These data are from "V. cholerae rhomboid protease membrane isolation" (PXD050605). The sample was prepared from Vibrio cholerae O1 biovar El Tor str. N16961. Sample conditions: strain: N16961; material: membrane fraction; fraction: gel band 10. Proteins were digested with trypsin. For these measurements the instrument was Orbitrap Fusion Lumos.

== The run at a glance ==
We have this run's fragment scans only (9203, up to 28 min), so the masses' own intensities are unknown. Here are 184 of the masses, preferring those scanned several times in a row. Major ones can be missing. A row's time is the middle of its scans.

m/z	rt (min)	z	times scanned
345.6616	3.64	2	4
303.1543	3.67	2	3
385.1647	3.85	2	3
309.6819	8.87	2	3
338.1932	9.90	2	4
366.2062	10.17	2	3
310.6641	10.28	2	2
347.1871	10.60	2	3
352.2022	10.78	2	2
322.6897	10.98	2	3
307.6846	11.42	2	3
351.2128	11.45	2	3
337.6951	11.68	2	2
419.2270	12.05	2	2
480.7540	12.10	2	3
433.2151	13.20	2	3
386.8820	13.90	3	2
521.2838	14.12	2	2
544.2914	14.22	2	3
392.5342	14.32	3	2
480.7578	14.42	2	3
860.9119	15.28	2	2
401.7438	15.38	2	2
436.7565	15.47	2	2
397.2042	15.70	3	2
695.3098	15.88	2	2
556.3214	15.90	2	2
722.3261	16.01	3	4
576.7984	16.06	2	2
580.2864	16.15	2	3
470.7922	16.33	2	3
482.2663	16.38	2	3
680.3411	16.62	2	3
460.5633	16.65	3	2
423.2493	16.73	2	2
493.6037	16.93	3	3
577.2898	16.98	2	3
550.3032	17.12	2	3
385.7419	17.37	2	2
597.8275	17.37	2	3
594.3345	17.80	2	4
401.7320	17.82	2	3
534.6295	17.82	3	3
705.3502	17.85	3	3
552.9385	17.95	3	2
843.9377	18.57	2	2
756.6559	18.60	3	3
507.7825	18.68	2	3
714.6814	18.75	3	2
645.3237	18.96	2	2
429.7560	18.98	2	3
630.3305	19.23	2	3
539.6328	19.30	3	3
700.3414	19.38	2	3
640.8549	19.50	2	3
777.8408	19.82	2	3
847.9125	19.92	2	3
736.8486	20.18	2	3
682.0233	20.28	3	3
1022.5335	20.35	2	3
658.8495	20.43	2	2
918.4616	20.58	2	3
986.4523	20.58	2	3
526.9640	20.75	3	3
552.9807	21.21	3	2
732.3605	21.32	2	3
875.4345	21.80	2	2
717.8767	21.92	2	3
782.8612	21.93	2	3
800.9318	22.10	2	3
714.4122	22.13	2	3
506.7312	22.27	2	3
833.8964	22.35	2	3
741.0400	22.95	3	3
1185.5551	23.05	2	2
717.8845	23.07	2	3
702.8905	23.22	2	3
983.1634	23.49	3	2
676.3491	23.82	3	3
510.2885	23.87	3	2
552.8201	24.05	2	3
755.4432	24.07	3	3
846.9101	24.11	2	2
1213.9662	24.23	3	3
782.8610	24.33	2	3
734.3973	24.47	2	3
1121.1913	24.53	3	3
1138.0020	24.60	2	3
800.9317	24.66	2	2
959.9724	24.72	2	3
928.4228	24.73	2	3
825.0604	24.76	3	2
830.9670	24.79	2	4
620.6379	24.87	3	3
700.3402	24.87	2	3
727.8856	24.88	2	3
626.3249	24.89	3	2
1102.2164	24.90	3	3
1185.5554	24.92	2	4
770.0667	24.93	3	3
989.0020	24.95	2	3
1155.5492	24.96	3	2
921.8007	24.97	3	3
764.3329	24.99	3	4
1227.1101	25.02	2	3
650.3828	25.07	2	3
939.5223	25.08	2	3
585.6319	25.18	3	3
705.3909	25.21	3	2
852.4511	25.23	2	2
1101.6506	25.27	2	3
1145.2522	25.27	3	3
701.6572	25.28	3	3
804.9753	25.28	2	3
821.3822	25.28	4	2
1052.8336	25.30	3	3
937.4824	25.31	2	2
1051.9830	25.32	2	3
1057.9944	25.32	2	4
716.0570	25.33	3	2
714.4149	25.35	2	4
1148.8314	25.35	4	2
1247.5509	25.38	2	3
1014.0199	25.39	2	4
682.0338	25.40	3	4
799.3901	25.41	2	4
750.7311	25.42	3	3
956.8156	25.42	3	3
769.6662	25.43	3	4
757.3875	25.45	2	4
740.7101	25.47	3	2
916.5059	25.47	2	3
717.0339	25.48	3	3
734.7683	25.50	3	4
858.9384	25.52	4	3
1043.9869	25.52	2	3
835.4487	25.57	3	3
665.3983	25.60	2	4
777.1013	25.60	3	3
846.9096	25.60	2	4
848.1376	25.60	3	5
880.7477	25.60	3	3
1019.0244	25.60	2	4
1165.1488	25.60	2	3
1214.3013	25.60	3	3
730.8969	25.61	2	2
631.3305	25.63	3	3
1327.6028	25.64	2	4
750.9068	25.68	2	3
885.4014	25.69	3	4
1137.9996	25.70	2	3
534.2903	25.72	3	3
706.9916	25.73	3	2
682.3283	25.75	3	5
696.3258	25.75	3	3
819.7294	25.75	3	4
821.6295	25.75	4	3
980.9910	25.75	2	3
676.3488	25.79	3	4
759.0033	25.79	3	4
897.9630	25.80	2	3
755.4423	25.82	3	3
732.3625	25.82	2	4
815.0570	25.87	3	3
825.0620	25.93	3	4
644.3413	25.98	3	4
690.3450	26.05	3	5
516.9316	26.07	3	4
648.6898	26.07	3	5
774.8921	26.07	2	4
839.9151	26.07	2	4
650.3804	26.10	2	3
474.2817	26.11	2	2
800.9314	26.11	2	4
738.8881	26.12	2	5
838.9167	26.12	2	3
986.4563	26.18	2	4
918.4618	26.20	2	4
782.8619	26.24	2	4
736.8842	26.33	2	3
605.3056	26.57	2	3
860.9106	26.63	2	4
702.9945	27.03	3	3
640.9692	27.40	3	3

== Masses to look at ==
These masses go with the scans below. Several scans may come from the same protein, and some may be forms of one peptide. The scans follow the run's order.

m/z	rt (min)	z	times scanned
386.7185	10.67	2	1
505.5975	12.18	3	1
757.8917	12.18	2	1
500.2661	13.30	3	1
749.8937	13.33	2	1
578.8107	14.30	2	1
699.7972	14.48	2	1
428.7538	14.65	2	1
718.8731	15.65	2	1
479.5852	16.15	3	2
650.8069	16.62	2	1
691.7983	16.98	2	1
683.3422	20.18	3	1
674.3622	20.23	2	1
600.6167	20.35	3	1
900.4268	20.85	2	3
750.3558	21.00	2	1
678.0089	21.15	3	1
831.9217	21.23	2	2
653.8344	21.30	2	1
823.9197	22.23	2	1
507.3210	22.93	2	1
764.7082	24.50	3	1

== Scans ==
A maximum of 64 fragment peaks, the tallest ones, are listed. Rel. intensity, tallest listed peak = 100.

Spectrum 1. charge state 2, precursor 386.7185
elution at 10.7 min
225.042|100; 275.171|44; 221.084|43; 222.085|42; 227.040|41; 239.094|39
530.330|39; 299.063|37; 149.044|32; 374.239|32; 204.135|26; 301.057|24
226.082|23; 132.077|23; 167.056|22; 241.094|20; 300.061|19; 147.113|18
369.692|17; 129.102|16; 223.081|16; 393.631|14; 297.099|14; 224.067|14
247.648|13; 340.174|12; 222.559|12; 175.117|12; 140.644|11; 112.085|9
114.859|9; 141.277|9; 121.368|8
Fragment ions:
ion	m/z
y1 +K	147.113
y2 +G	204.135
y3 +A	275.171
y4 +V	374.239
y6 +GV	530.330
y1-H2O	129.102
b2-NH3	226.082
Candidate peptides:
* NQGVVAGK, probability 0.95

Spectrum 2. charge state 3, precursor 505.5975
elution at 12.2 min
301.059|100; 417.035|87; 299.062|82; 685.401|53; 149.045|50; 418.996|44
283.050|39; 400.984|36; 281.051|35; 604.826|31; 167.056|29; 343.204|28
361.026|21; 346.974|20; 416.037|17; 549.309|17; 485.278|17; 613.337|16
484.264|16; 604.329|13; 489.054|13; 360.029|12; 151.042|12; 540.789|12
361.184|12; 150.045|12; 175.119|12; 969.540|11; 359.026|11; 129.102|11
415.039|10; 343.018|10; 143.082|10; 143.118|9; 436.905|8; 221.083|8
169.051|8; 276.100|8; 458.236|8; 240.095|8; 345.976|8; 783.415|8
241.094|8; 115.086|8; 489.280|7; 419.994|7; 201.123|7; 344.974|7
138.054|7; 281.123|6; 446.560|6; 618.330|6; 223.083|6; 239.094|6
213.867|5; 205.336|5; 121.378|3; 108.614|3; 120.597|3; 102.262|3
Fragment ions:
ion	m/z
y1 +R	175.119
y3 +GE	361.184
y4 +K	489.280
y6 +PV	685.401
y6++	343.204
y9 +GNI	969.540
y9++	485.278
y10++ +Q	549.309
y11++ +Q	613.337
y12+++ +M[Oxidation]	458.236
b2 +AA	143.082
y10-NH3++	540.789
y11-H2O++	604.329
y11-NH3++	604.826
a2	115.086
parent-CH4SO+++	484.264
Candidate peptides:
* AAM[Oxidation]QQGNIPVKGER, probability 0.99

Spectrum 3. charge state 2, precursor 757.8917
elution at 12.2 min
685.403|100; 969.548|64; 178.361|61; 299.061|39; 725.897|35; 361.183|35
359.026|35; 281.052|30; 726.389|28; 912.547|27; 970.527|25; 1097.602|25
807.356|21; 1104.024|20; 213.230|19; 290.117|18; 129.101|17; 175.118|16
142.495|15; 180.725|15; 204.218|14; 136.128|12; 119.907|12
The same neutral mass as scan 2, at another charge and at about the same time. Shared peaks include that scan's y1, y3, y6 and y9.
Fragment ions:
ion	m/z
y1 +R	175.118
y3 +GE	361.183
y6 +PVK	685.403
y9 +GNI	969.548
y10 +Q	1097.602
b3 +AAM[Oxidation]	290.117
Candidate peptides:
* AAM[Oxidation]QQGNIPVKGER, probability 0.90

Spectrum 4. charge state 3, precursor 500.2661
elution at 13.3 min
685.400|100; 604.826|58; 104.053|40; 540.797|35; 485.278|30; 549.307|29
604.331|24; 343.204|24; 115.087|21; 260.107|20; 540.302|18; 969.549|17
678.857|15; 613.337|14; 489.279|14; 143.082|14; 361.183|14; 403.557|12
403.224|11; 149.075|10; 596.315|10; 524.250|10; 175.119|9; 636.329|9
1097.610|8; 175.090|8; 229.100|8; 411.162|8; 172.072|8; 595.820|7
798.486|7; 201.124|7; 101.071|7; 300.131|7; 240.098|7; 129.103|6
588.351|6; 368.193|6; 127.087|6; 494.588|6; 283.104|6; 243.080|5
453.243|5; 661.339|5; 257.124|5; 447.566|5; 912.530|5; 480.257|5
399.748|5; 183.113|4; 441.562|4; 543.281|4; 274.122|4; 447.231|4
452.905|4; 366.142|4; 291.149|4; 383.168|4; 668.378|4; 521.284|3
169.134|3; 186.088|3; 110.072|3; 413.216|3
Against scan 3, the neutral mass is about 15.99 Da lighter. Shared peaks include that scan's y1, y3, y6, y9 and y10. Moved by the same mass: that scan's b3 to 274.122.
Fragment ions:
ion	m/z
y1 +R	175.119
y3 +GE	361.183
y4 +K	489.279
y5 +V	588.351
y6 +P	685.400
y6++	343.204
y7 +I	798.486
y7++	399.748
y8 +N	912.530
y9 +G	969.549
y9++	485.278
y10 +Q	1097.610
y10++	549.307
y11++ +Q	613.337
y12++ +M	678.857
y12+++	452.905
b2 +AA	143.082
b3 +M	274.122
y6-NH3	668.378
y10-H2O++	540.302
y10-NH3++	540.797
y11-H2O++	604.331
y11-NH3++	604.826
a2	115.087
parent-NH3+++	494.588
int. GN	172.072
int. QG	186.088
int. QQ	257.124
int. MQ	260.107
int. QGN	300.131
int. QGNI	413.216
immonium Q	101.071
immonium M	104.053
y12+++ iso1	453.243
Candidate peptides:
* AAMQQGNIPVKGER, probability 0.99

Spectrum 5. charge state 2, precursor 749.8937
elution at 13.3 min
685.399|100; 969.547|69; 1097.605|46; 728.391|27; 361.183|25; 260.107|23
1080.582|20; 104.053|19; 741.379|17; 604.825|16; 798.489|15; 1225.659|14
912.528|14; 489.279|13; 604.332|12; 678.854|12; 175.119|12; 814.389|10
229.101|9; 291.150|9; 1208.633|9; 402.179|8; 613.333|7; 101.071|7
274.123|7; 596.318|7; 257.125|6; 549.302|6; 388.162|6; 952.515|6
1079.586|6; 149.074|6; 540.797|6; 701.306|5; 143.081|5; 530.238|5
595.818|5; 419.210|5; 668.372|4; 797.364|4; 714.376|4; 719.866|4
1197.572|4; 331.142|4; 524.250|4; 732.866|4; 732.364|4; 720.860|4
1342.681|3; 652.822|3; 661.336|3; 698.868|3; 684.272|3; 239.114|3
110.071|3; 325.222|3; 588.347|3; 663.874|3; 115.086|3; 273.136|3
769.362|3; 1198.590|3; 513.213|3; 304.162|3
Same neutral mass as scan 4, in a different charge state and at about the same time. The peaks in common include scan 4's y6, y7, y8, y9, y10, y10++, y11++ and y12++.
Fragment ions:
ion	m/z
y1 +R	175.119
y2 +E	304.162
y3 +G	361.183
y4 +K	489.279
y5 +V	588.347
y6 +P	685.399
y7 +I	798.489
y8 +N	912.528
y9 +G	969.547
y10 +Q	1097.605
y10++	549.302
y11 +Q	1225.659
y11++	613.333
y12++ +M	678.854
y13++ +A	714.376
b2 +AA	143.081
b3 +M	274.123
b4 +Q	402.179
b5 +Q	530.238
b7 +GN	701.306
b8 +I	814.389
y6-NH3	668.372
y9-NH3	952.515
y10-H2O	1079.586
y10-NH3	1080.582
y10-NH3++	540.797
y11-NH3	1208.633
y11-H2O++	604.332
y11-NH3++	604.825
b5-NH3	513.213
b7-NH3	684.272
b8-NH3	797.364
a2	115.086
parent-NH3++	741.379
int. QQ	257.125
int. MQ	260.107
int. PVK	325.222
int. AMQ	331.142
int. MQQ	388.162
immonium Q	101.071
immonium M	104.053
Candidate peptides:
* AAMQQGNIPVKGER, probability 0.99

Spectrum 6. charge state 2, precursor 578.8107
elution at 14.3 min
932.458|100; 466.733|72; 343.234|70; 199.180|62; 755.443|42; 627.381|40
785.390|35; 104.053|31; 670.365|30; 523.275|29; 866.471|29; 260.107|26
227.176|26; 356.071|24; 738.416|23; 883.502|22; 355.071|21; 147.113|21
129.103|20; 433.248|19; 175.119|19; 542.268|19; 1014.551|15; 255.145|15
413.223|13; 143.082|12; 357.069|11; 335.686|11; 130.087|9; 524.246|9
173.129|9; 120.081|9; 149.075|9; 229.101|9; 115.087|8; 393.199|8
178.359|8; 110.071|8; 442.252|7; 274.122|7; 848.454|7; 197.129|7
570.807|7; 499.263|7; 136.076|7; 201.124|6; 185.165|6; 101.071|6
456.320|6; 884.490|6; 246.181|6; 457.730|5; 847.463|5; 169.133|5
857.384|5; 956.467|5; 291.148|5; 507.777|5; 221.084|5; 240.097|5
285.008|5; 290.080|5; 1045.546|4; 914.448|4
Compared with scan 5, this peptide measures about 342.17 Da lighter. Recurring here: that scan's b2 and b3. Moved by the same mass: that scan's y4 to 147.113 (y1 here), y5 to 246.181 (y2 here), y6 to 343.234 (y3 here), y7 to 456.320 (y4 here), y9 to 627.381 (y6 here).
Fragment ions:
ion	m/z
y1 +K	147.113
y2 +V	246.181
y3 +P	343.234
y4 +I	456.320
y6 +GN	627.381
y7 +Q	755.443
y8 +Q	883.502
y8++	442.252
y9 +M	1014.551
y9++	507.777
b2 +AA	143.082
b3 +M	274.122
y1-H2O	129.103
y1-NH3	130.087
y7-NH3	738.416
y8-NH3	866.471
y9-NH3++	499.263
a2	115.087
immonium Q	101.071
immonium M	104.053
Candidate peptides:
* AAMQQGNIPVK, probability 0.99

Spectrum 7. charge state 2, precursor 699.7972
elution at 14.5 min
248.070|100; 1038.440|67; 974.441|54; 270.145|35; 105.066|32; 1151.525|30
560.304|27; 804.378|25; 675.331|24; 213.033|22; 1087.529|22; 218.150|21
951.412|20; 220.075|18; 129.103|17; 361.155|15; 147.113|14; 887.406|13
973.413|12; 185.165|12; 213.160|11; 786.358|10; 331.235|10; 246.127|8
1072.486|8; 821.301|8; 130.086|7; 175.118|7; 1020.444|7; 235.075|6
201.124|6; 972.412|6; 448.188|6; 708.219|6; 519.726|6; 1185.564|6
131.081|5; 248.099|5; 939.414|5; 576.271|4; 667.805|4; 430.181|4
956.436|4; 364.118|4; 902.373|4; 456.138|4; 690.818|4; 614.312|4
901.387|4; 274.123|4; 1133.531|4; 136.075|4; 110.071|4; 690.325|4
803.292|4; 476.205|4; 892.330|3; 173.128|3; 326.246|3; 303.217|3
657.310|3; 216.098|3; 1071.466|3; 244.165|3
Fragment ions:
ion	m/z
y1 +K	147.113
y2 +A	218.150
y3 +I	331.235
y6 +GGD	560.304
y7 +D	675.331
y8 +E	804.378
y9 +M[Oxidation]	951.412
y9++	476.205
y10 +S	1038.440
y10++	519.726
y11 +L	1151.525
y11++	576.271
b2 +SC[Carbamidomethyl]	248.070
b3 +L	361.155
b4 +S	448.188
y1-H2O	129.103
y1-NH3	130.086
y2-NH3	201.124
y8-H2O	786.358
y9-CH4SO	887.406
y10-CH4SO	974.441
y11-CH4SO	1087.529
b4-H2O	430.181
a2	220.075
int. SM[Oxidation]	235.075
int. C[Carbamidomethyl]L-CO	246.127
int. C[Carbamidomethyl]L	274.123
int. SM[Oxidation]E	364.118
Candidate peptides:
* SC[Carbamidomethyl]LSM[Oxidation]EDGGDIAK, probability 0.99

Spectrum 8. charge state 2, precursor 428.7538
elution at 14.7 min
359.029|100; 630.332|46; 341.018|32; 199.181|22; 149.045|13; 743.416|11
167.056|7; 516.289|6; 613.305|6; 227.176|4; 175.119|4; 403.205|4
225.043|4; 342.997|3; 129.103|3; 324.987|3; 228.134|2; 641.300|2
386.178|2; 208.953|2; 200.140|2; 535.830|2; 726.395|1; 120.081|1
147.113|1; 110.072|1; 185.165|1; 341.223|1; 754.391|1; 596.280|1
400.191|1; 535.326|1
Fragment ions:
ion	m/z
y1 +R	175.119
y3 +NN	403.205
y4 +L	516.289
y5 +N	630.332
y6 +I	743.416
b2 +II	227.176
y3-NH3	386.178
y5-NH3	613.305
y6-NH3	726.395
a2	199.181
Candidate peptides:
* IINLNNR, probability 0.99

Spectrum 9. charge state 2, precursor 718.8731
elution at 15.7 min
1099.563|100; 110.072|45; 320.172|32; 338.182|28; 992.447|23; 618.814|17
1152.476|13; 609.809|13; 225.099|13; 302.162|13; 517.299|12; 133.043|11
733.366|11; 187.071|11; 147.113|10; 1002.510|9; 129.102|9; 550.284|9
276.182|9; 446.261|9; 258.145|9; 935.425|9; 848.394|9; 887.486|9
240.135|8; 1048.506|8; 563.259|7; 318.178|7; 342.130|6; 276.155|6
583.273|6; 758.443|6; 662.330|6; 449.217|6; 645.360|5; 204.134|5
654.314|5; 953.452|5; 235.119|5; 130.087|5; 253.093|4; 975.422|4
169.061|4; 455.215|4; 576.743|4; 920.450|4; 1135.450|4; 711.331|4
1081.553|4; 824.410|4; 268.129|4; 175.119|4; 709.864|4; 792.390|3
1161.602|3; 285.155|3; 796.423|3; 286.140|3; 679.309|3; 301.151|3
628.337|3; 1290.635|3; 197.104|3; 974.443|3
Fragment ions:
ion	m/z
y1 +K	147.113
y2 +E	276.155
y4 +GL	446.261
y5 +A	517.299
y6 +Q	645.360
y7 +L	758.443
y8 +E	887.486
y9 +D	1002.510
y10 +P	1099.563
y10++	550.284
y11++ +H	618.814
y12++ +S	662.330
b3 +ISH	338.182
b6 +PDE	679.309
b7 +L	792.390
b8 +Q	920.450
b10 +AG	1048.506
b11 +L	1161.602
b12 +E	1290.635
y1-H2O	129.102
y1-NH3	130.087
y2-H2O	258.145
y6-NH3	628.337
y10-H2O	1081.553
y11-H2O++	609.809
b3-H2O	320.172
parent-H2O++	709.864
int. SH-CO	197.104
int. SH	225.099
int. HP	235.119
int. PDE	342.130
int. PDEL	455.215
int. PDELQ	583.273
int. PDELQA	654.314
immonium H	110.072
Candidate peptides:
* ISHPDELQAGLEK, probability 0.99
Probable second peptide in the scan: EGVC[Carbamidomethyl]GSDGLNMNGK/2 at m/z 719.31, with b2 187.071, y2 204.134, b3 286.140, y3 318.178, y4 449.217, y5 563.259, y7 733.366, y8 848.394, y9 935.425, y10 992.447, y11 1152.476

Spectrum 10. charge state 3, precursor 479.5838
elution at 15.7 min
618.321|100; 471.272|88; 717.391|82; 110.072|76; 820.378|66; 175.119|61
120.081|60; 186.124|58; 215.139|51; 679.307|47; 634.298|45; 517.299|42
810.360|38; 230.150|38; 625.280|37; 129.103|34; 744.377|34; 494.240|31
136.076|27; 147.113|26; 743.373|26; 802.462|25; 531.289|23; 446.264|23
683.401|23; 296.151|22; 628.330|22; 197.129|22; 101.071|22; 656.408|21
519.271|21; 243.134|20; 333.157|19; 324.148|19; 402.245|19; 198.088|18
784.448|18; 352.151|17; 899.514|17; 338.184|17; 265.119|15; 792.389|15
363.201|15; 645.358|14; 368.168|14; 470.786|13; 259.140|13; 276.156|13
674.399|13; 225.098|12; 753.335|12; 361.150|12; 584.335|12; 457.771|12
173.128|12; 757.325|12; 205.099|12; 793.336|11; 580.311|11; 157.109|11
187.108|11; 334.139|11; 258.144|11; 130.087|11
The same neutral mass as scan 9, at another charge and at about the same time. Shared peaks include that scan's b3, b6, b7, y1, y2, y4, y5 and y6.
Fragment ions:
ion	m/z
y1 +K	147.113
y2 +E	276.156
y4 +GL	446.264
y5 +A	517.299
y6 +Q	645.358
b3 +ISH	338.184
b6 +PDE	679.307
b7 +L	792.389
y1-H2O	129.103
y1-NH3	130.087
y2-H2O	258.144
y6-NH3	628.330
a2	173.128
immonium Q	101.071
immonium H	110.072
Candidate peptides:
* ISHPDELQAGLEK, probability 0.99
Probable second peptide in the scan: EIVSELNR/2 at m/z 480.26, with y1 175.119, b2 243.134, y3 402.245, y4 531.289, y5 618.321, y6 717.391

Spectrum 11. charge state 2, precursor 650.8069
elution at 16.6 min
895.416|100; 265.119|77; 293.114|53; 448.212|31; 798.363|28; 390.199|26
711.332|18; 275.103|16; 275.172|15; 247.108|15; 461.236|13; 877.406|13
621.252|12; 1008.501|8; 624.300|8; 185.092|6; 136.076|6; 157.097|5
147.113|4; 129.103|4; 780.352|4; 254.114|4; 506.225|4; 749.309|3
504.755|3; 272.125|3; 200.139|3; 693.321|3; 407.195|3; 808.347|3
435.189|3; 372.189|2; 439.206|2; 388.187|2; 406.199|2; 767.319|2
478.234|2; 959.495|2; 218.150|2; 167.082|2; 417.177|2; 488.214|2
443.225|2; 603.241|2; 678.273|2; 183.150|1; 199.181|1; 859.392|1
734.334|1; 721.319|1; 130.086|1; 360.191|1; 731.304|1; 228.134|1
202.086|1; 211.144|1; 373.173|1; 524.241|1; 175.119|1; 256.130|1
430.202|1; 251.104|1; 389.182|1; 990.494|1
Fragment ions: no assignments
Candidate peptides: unknown

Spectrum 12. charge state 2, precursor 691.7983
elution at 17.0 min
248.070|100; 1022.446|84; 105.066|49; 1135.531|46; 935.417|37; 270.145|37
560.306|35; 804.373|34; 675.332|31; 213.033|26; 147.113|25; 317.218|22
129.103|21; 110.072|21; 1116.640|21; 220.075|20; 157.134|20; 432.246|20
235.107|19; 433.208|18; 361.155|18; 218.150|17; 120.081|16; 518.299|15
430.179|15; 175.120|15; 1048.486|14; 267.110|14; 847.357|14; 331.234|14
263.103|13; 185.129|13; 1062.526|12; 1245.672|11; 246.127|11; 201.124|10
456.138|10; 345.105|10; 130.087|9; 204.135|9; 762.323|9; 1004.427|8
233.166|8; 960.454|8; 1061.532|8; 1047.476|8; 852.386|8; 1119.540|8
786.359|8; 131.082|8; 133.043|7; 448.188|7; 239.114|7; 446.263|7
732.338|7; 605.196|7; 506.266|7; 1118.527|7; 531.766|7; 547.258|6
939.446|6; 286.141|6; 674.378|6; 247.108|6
Compared with scan 7, this peptide measures about 16.00 Da lighter. Shared peaks include that scan's b3, b4, y1, y2, y3, y6, y7 and y8. Shifted by that mass: scan 7's y9 to 935.417, y10 to 1022.446, y11 to 1135.531.
Fragment ions:
ion	m/z
y1 +K	147.113
y2 +A	218.150
y3 +I	331.234
y4 +D	446.263
y6 +GG	560.306
y7 +D	675.332
y8 +E	804.373
y9 +M	935.417
y10 +S	1022.446
y11 +L	1135.531
b2 +SC[Carbamidomethyl]	248.070
b3 +L	361.155
b4 +S	448.188
y1-H2O	129.103
y1-NH3	130.087
y2-NH3	201.124
y8-H2O	786.359
b4-H2O	430.179
a2	220.075
int. IA-CO	157.134
int. IA	185.129
int. GDI	286.141
int. DGGD	345.105
immonium C(cam)	133.043
Candidate peptides:
* SC[Carbamidomethyl]LSMEDGGDIAK, probability 0.99

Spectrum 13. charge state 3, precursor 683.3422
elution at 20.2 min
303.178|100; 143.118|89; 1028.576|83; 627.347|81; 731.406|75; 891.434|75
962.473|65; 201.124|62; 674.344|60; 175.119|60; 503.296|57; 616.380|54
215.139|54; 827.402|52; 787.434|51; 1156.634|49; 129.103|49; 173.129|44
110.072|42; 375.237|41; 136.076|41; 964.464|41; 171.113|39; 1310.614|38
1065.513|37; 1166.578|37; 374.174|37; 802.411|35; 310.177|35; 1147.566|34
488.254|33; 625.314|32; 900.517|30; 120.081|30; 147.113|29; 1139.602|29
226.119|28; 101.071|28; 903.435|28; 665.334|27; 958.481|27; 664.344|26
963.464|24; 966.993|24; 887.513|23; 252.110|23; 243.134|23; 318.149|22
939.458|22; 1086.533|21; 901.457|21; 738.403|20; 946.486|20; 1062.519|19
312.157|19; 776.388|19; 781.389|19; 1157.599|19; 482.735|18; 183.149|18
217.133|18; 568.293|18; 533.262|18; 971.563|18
Fragment ions:
ion	m/z
y1 +R	175.119
y3 +SL	375.237
y4 +Q	503.296
y5 +I	616.380
y6 +D	731.406
y7 +C[Carbamidomethyl]	891.434
y8 +A	962.473
y10 +GQ	1147.566
y11 +Y	1310.614
y16++	939.458
b2 +AV	171.113
b3 +M[Oxidation]	318.149
b5 +AV	488.254
b6 +H	625.314
b7 +I	738.403
b8 +Y	901.457
b9 +G	958.481
b10 +Q	1086.533
b11 +A	1157.599
a2	143.118
immonium Q	101.071
immonium H	110.072
immonium Y	136.076
Candidate peptides:
* AVM[Oxidation]AVHIYGQAC[Carbamidomethyl]DIQSLR, probability 0.99
Probable second peptide in the scan: LPQGAILSVSPER/2 at m/z 683.89, with y6 674.344, y7 787.434, y8 900.517, y10 1028.576, y11 1156.634

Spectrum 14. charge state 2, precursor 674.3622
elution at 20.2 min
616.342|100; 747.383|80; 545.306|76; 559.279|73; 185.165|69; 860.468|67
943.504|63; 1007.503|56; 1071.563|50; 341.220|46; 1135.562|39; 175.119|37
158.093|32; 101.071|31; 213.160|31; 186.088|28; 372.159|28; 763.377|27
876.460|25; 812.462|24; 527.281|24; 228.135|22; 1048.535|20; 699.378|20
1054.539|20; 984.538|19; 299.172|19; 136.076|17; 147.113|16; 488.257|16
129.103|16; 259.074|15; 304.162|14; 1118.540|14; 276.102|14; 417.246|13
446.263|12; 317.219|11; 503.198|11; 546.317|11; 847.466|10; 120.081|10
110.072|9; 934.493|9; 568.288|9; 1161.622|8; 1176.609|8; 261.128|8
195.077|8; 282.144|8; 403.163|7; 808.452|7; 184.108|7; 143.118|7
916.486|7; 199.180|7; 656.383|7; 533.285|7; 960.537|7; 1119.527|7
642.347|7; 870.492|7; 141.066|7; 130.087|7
Fragment ions:
ion	m/z
y1 +R	175.119
y2 +E	304.162
y3 +I	417.246
y5 +GA	545.306
y6 +A	616.342
y7 +M	747.383
y8 +L	860.468
y9 +M[Oxidation]	1007.503
y10 +Q	1135.562
y10++	568.288
b2 +IV	213.160
b3 +Q	341.220
b4 +M[Oxidation]	488.257
y1-NH3	158.093
y9-CH4SO	943.504
y10-CH4SO	1071.563
y10-NH3	1118.540
y10-H2O++	559.279
a2	185.165
int. VQ	228.135
int. M[Oxidation]L	261.128
int. QM[Oxidation]	276.102
immonium Q	101.071
Candidate peptides:
* IVQM[Oxidation]LMAGAIER, probability 0.98

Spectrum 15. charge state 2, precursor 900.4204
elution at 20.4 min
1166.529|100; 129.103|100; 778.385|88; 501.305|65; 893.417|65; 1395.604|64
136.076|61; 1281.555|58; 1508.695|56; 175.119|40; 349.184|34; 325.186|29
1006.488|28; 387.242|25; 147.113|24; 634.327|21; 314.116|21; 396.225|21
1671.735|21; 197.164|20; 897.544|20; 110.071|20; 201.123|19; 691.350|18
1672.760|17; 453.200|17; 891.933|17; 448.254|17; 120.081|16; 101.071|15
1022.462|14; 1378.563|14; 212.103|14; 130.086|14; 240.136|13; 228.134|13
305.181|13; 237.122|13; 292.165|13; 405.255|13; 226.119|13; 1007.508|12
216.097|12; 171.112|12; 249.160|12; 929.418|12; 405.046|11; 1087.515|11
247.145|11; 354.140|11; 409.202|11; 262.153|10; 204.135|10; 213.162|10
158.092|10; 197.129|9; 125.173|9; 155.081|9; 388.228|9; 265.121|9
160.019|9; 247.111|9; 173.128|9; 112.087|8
Fragment ions:
ion	m/z
y1 +R	175.119
y2 +S	262.153
y3 +S	349.184
y4 +V	448.254
y6 +GW	691.350
y7 +S	778.385
y8 +D	893.417
y9 +I	1006.488
y11 +DC[Carbamidomethyl]	1281.555
y12 +N	1395.604
y13 +L	1508.695
y14 +Y	1671.735
b2 +KY	292.165
b3 +L	405.255
b5 +ND	634.327
b8 +C[Carbamidomethyl]ID	1022.462
b10 +SG	1166.529
y1-NH3	158.092
y12-NH3	1378.563
b3-H2O	387.242
b3-NH3	388.228
int. LN	228.134
immonium R-NH3	112.087
immonium Y	136.076
Candidate peptides:
* KYLNDC[Carbamidomethyl]IDSGWVSSR, probability 0.99

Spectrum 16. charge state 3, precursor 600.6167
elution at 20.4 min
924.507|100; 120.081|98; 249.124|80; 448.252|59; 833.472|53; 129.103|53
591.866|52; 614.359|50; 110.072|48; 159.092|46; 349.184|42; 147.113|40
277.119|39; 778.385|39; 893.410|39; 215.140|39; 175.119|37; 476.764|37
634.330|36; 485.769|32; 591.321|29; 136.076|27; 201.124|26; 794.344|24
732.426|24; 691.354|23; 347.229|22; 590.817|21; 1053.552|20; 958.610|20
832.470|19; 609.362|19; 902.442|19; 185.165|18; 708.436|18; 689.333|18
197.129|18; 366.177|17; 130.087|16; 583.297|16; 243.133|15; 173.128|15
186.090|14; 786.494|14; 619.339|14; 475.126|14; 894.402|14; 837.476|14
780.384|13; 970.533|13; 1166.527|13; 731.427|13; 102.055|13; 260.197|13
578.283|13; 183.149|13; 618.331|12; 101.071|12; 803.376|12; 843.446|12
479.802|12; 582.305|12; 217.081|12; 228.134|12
The same neutral mass as scan 15, at another charge and at about the same time. Shared peaks include scan 15's b10, y1, y3, y4, y6, y7 and y8.
Fragment ions:
ion	m/z
y1 +R	175.119
y3 +SS	349.184
y4 +V	448.252
y6 +GW	691.354
y7 +S	778.385
y8 +D	893.410
b10	1166.527
immonium Y	136.076
immonium W	159.092
Candidate peptides:
* KYLNDC[Carbamidomethyl]IDSGWVSSR, probability 0.99
Probable second peptide in the scan: FESEVYVLSK/2 at m/z 600.81, with y1 147.113, b2 277.119, y3 347.229, y5 609.362, y6 708.436, y7 837.476, y8 924.507, y9 1053.552

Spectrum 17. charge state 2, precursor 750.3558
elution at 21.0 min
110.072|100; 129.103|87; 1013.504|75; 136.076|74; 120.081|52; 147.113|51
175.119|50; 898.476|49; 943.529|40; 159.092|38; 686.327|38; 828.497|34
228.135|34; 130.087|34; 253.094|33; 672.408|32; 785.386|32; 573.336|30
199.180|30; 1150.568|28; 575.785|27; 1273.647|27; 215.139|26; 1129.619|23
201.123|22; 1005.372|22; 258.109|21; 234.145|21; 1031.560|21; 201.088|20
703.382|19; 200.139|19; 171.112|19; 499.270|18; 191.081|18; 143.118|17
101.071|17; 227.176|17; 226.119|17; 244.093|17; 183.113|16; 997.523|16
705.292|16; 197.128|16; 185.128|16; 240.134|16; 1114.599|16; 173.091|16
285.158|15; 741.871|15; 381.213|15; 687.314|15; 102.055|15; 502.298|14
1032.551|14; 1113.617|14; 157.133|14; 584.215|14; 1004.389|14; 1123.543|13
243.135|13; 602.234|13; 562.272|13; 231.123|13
Fragment ions:
ion	m/z
y1 +R	175.119
y5	686.327
y6 +V	785.386
y7 +L	898.476
y8 +D	1013.504
y9 +H	1150.568
y9++	575.785
b4	602.234
immonium H	110.072
immonium Y	136.076
immonium W	159.092
Candidate peptides:
* YWHDLVAYNYR, probability 0.99

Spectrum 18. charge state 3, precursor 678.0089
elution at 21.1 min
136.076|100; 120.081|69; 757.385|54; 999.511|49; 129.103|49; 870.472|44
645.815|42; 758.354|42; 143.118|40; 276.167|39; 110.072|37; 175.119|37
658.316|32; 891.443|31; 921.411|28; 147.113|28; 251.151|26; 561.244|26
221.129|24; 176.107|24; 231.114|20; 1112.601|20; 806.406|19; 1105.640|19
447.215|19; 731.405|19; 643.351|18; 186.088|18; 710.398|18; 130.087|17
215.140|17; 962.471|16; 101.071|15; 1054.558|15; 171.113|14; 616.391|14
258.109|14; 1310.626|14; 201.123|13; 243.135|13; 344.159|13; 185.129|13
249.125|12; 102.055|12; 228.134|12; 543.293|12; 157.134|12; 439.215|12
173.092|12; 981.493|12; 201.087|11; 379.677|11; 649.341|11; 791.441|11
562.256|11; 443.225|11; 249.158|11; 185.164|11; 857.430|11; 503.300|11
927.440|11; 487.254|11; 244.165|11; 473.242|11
Against scan 13, this peptide measures about 16.00 Da lighter. Recurring here: that scan's b2, y1, y4, y6, y7, y8 and y11.
Fragment ions:
ion	m/z
y1 +R	175.119
y4 +QSL	503.300
y6 +DI	731.405
y7 +C[Carbamidomethyl]	891.443
y8 +A	962.471
y11 +YGQ	1310.626
b2 +AV	171.113
y15-NH3++	857.430
a2	143.118
int. MAVH	439.215
immonium Q	101.071
immonium H	110.072
immonium Y	136.076
Candidate peptides:
* AVMAVHIYGQAC[Carbamidomethyl]DIQSLR, probability 0.90

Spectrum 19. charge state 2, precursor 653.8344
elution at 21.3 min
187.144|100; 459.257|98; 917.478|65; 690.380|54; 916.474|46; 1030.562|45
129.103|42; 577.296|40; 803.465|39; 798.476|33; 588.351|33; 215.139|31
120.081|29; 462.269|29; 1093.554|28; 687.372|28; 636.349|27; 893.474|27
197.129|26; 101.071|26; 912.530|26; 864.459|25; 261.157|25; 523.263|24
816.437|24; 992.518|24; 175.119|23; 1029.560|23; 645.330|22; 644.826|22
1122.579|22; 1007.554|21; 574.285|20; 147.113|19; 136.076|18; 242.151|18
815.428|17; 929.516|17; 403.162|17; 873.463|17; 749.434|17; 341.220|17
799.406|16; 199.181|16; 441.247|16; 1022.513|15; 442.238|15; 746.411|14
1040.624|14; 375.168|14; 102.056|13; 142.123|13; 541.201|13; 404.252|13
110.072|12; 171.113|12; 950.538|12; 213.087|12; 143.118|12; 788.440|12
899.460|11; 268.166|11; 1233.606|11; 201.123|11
Fragment ions:
ion	m/z
y1 +R	175.119
y4 +YQG	523.263
y5 +I	636.349
y6 +I	749.434
y7 +D	864.459
y8 +Q	992.518
b4-NH3	541.201
a1	101.071
parent-H2O++	644.826
immonium Y	136.076
parent-H2O++ iso1	645.330
Candidate peptides:
* QWQDIIYQGR, probability 0.90
Probable second peptide in the scan: KGLAQSTTEILQLDPTNK/3 at m/z 653.02, with y1 147.113, y2 261.157, y4 459.257, y5 574.285, y6 687.372, y7 815.428, b9 916.474, b10 1029.560

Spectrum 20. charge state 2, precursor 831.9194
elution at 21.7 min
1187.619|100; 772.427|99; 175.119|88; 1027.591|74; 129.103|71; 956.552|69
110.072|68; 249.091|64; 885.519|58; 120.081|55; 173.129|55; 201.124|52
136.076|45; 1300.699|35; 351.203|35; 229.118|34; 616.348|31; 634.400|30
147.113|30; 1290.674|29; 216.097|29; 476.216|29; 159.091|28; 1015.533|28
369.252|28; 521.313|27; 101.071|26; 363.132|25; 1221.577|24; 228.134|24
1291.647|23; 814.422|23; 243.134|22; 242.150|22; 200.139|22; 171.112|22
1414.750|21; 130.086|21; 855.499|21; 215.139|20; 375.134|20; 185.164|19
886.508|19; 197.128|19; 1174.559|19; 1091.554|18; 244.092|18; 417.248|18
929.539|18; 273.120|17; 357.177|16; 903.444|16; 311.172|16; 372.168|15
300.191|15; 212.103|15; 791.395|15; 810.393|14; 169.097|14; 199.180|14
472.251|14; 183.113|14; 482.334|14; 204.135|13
Fragment ions:
ion	m/z
y1 +R	175.119
y3 +LE	417.248
y5 +AQ	616.348
y7 +GV	772.427
y8 +I	885.519
y9 +A	956.552
y10 +A	1027.591
y11 +C[Carbamidomethyl]	1187.619
y12 +L	1300.699
y13 +N	1414.750
b2 +M[Oxidation]T	249.091
b3 +N	363.132
b4 +L	476.216
int. GVA	228.134
int. AIG	242.150
immonium Q	101.071
Candidate peptides:
* M[Oxidation]TNLC[Carbamidomethyl]AAIGVAQLER, probability 0.99

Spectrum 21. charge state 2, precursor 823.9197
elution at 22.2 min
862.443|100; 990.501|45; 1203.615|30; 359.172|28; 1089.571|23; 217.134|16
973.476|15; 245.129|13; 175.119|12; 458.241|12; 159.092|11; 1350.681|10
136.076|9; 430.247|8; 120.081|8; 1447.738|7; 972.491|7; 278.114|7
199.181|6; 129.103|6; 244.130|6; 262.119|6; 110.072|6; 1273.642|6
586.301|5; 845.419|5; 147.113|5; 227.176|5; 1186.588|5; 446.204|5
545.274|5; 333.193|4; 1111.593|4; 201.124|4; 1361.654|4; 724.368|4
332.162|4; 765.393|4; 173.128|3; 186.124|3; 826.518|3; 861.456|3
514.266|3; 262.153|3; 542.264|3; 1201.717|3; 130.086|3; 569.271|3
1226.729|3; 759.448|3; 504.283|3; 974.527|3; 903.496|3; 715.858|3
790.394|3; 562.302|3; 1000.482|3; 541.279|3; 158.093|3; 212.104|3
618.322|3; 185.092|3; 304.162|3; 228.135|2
Fragment ions:
ion	m/z
y1 +R	175.119
y2 +E	304.162
y1-NH3	158.093
Candidate peptides:
* MTNLC[Carbamidomethyl]AAIGVAQLER, probability 0.55

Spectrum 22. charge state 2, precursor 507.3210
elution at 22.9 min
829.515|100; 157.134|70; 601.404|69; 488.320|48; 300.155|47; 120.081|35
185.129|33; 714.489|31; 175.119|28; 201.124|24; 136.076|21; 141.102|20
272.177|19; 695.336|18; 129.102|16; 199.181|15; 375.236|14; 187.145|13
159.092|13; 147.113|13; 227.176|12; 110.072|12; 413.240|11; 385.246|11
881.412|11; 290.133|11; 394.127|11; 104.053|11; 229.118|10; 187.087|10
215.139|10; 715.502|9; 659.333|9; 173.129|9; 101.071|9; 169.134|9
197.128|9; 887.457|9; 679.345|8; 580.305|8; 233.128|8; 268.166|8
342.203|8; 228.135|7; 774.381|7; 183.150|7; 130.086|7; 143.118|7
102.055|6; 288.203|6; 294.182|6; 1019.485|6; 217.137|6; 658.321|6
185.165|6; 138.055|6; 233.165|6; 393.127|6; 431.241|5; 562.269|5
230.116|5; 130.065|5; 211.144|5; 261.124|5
Fragment ions:
ion	m/z
y1 +R	175.119
y2 +L	288.203
y3 +S	375.236
y4 +I	488.320
y5 +I	601.404
y6 +I	714.489
y7 +D	829.515
b2 +AL	185.129
b3 +D	300.155
b4 +I	413.240
a2	157.134
a4	385.246
int. IS-CO	173.129
int. II-CO	199.181
int. IS	201.124
int. II	227.176
int. LD	229.118
int. LDI	342.203
Candidate peptides:
* ALDIIISLR, probability 0.99

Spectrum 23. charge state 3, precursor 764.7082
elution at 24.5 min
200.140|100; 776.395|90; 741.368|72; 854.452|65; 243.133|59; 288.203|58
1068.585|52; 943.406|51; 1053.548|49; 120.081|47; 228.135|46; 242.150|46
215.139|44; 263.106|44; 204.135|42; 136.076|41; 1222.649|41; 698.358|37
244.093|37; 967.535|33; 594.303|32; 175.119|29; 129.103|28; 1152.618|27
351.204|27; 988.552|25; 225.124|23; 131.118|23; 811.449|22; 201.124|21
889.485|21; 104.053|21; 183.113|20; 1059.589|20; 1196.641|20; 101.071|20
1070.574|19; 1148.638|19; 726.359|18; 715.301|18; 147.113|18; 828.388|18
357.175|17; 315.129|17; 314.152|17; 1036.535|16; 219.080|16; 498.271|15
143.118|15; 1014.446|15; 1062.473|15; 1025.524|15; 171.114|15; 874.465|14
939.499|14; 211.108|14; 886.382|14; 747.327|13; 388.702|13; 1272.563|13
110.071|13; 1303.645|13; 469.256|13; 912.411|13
Fragment ions:
ion	m/z
y1 +K	147.113
y4 +ANH	469.256
y6 +TQ	698.358
y7 +I	811.449
y8 +Q	939.499
y9 +N	1053.548
y10 +V	1152.618
b2 +NL	228.135
y1-H2O	129.103
y9-NH3	1036.535
b2-NH3	211.108
a2	200.140
int. LDQ	357.175
immonium Q	101.071
immonium M	104.053
immonium H	110.071
immonium F	120.081
immonium Y	136.076
Candidate peptides:
* NLDQLYDFMVNQITQANHK, probability 0.90
Probable second peptide in the scan: LEIGEQMM[Oxidation]ASGNAGC[Carbamidomethyl]NNFFGK/3 at m/z 764.33, with y2 204.135, b2 243.133, y3 351.204, y4 498.271, y6 726.359, y8 943.406, y9 1014.446

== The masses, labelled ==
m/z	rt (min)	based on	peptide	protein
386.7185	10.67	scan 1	NQGVVAGK	rfbE
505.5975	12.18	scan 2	AAM[Oxidation]QQGNIPVKGER	fliS
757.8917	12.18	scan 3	AAM[Oxidation]QQGNIPVKGER	fliS
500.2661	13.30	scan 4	AAMQQGNIPVKGER	fliS
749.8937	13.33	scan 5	AAMQQGNIPVKGER	fliS
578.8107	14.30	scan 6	AAMQQGNIPVK	fliS
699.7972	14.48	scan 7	SC[Carbamidomethyl]LSM[Oxidation]EDGGDIAK	fliS
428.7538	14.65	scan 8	IINLNNR	Acetolactate synthase (Q9KP90)
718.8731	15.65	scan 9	ISHPDELQAGLEK	Acetolactate synthase (Q9KP90)
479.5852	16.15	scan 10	ISHPDELQAGLEK	Acetolactate synthase (Q9KP90)
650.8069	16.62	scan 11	no label	-
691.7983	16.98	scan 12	SC[Carbamidomethyl]LSMEDGGDIAK	fliS
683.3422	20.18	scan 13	AVM[Oxidation]AVHIYGQAC[Carbamidomethyl]DIQSLR	rfbE
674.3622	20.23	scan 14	IVQM[Oxidation]LMAGAIER	fliS
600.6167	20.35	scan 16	KYLNDC[Carbamidomethyl]IDSGWVSSR	rfbE
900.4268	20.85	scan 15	KYLNDC[Carbamidomethyl]IDSGWVSSR	rfbE
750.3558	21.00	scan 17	YWHDLVAYNYR	rfbE
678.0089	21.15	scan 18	AVMAVHIYGQAC[Carbamidomethyl]DIQSLR	rfbE
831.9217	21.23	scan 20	M[Oxidation]TNLC[Carbamidomethyl]AAIGVAQLER	rfbE
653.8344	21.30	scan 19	QWQDIIYQGR	Acetolactate synthase (Q9KP90)
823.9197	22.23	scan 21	MTNLC[Carbamidomethyl]AAIGVAQLER (uncertain)	rfbE, if the peptide is right
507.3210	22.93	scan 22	ALDIIISLR	fliS
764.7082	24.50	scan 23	NLDQLYDFMVNQITQANHK	fliS

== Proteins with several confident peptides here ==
- Scans 1, 13, 15, 16, 17, 18 and 20: 5 peptides of GDP-perosamine synthase (rfbE, Q06953). These scans cover residues 15-29, 122-139, 207-214 and 216-241 of its 367 residues. Scan 21 may belong here too.
- Scans 2, 3, 4, 5, 6, 7, 12, 14, 22 and 23: 6 peptides of Flagellar secretion chaperone FliS (fliS, Q9KQ65). These scans cover residues 25-36, 42-55 and 59-99 of its 136 residues.
- Scans 8, 9, 10 and 19: 3 peptides of Acetolactate synthase (VC_2483, Q9KP90). These scans cover residues 471-477, 484-493 and 519-531 of its 573 residues.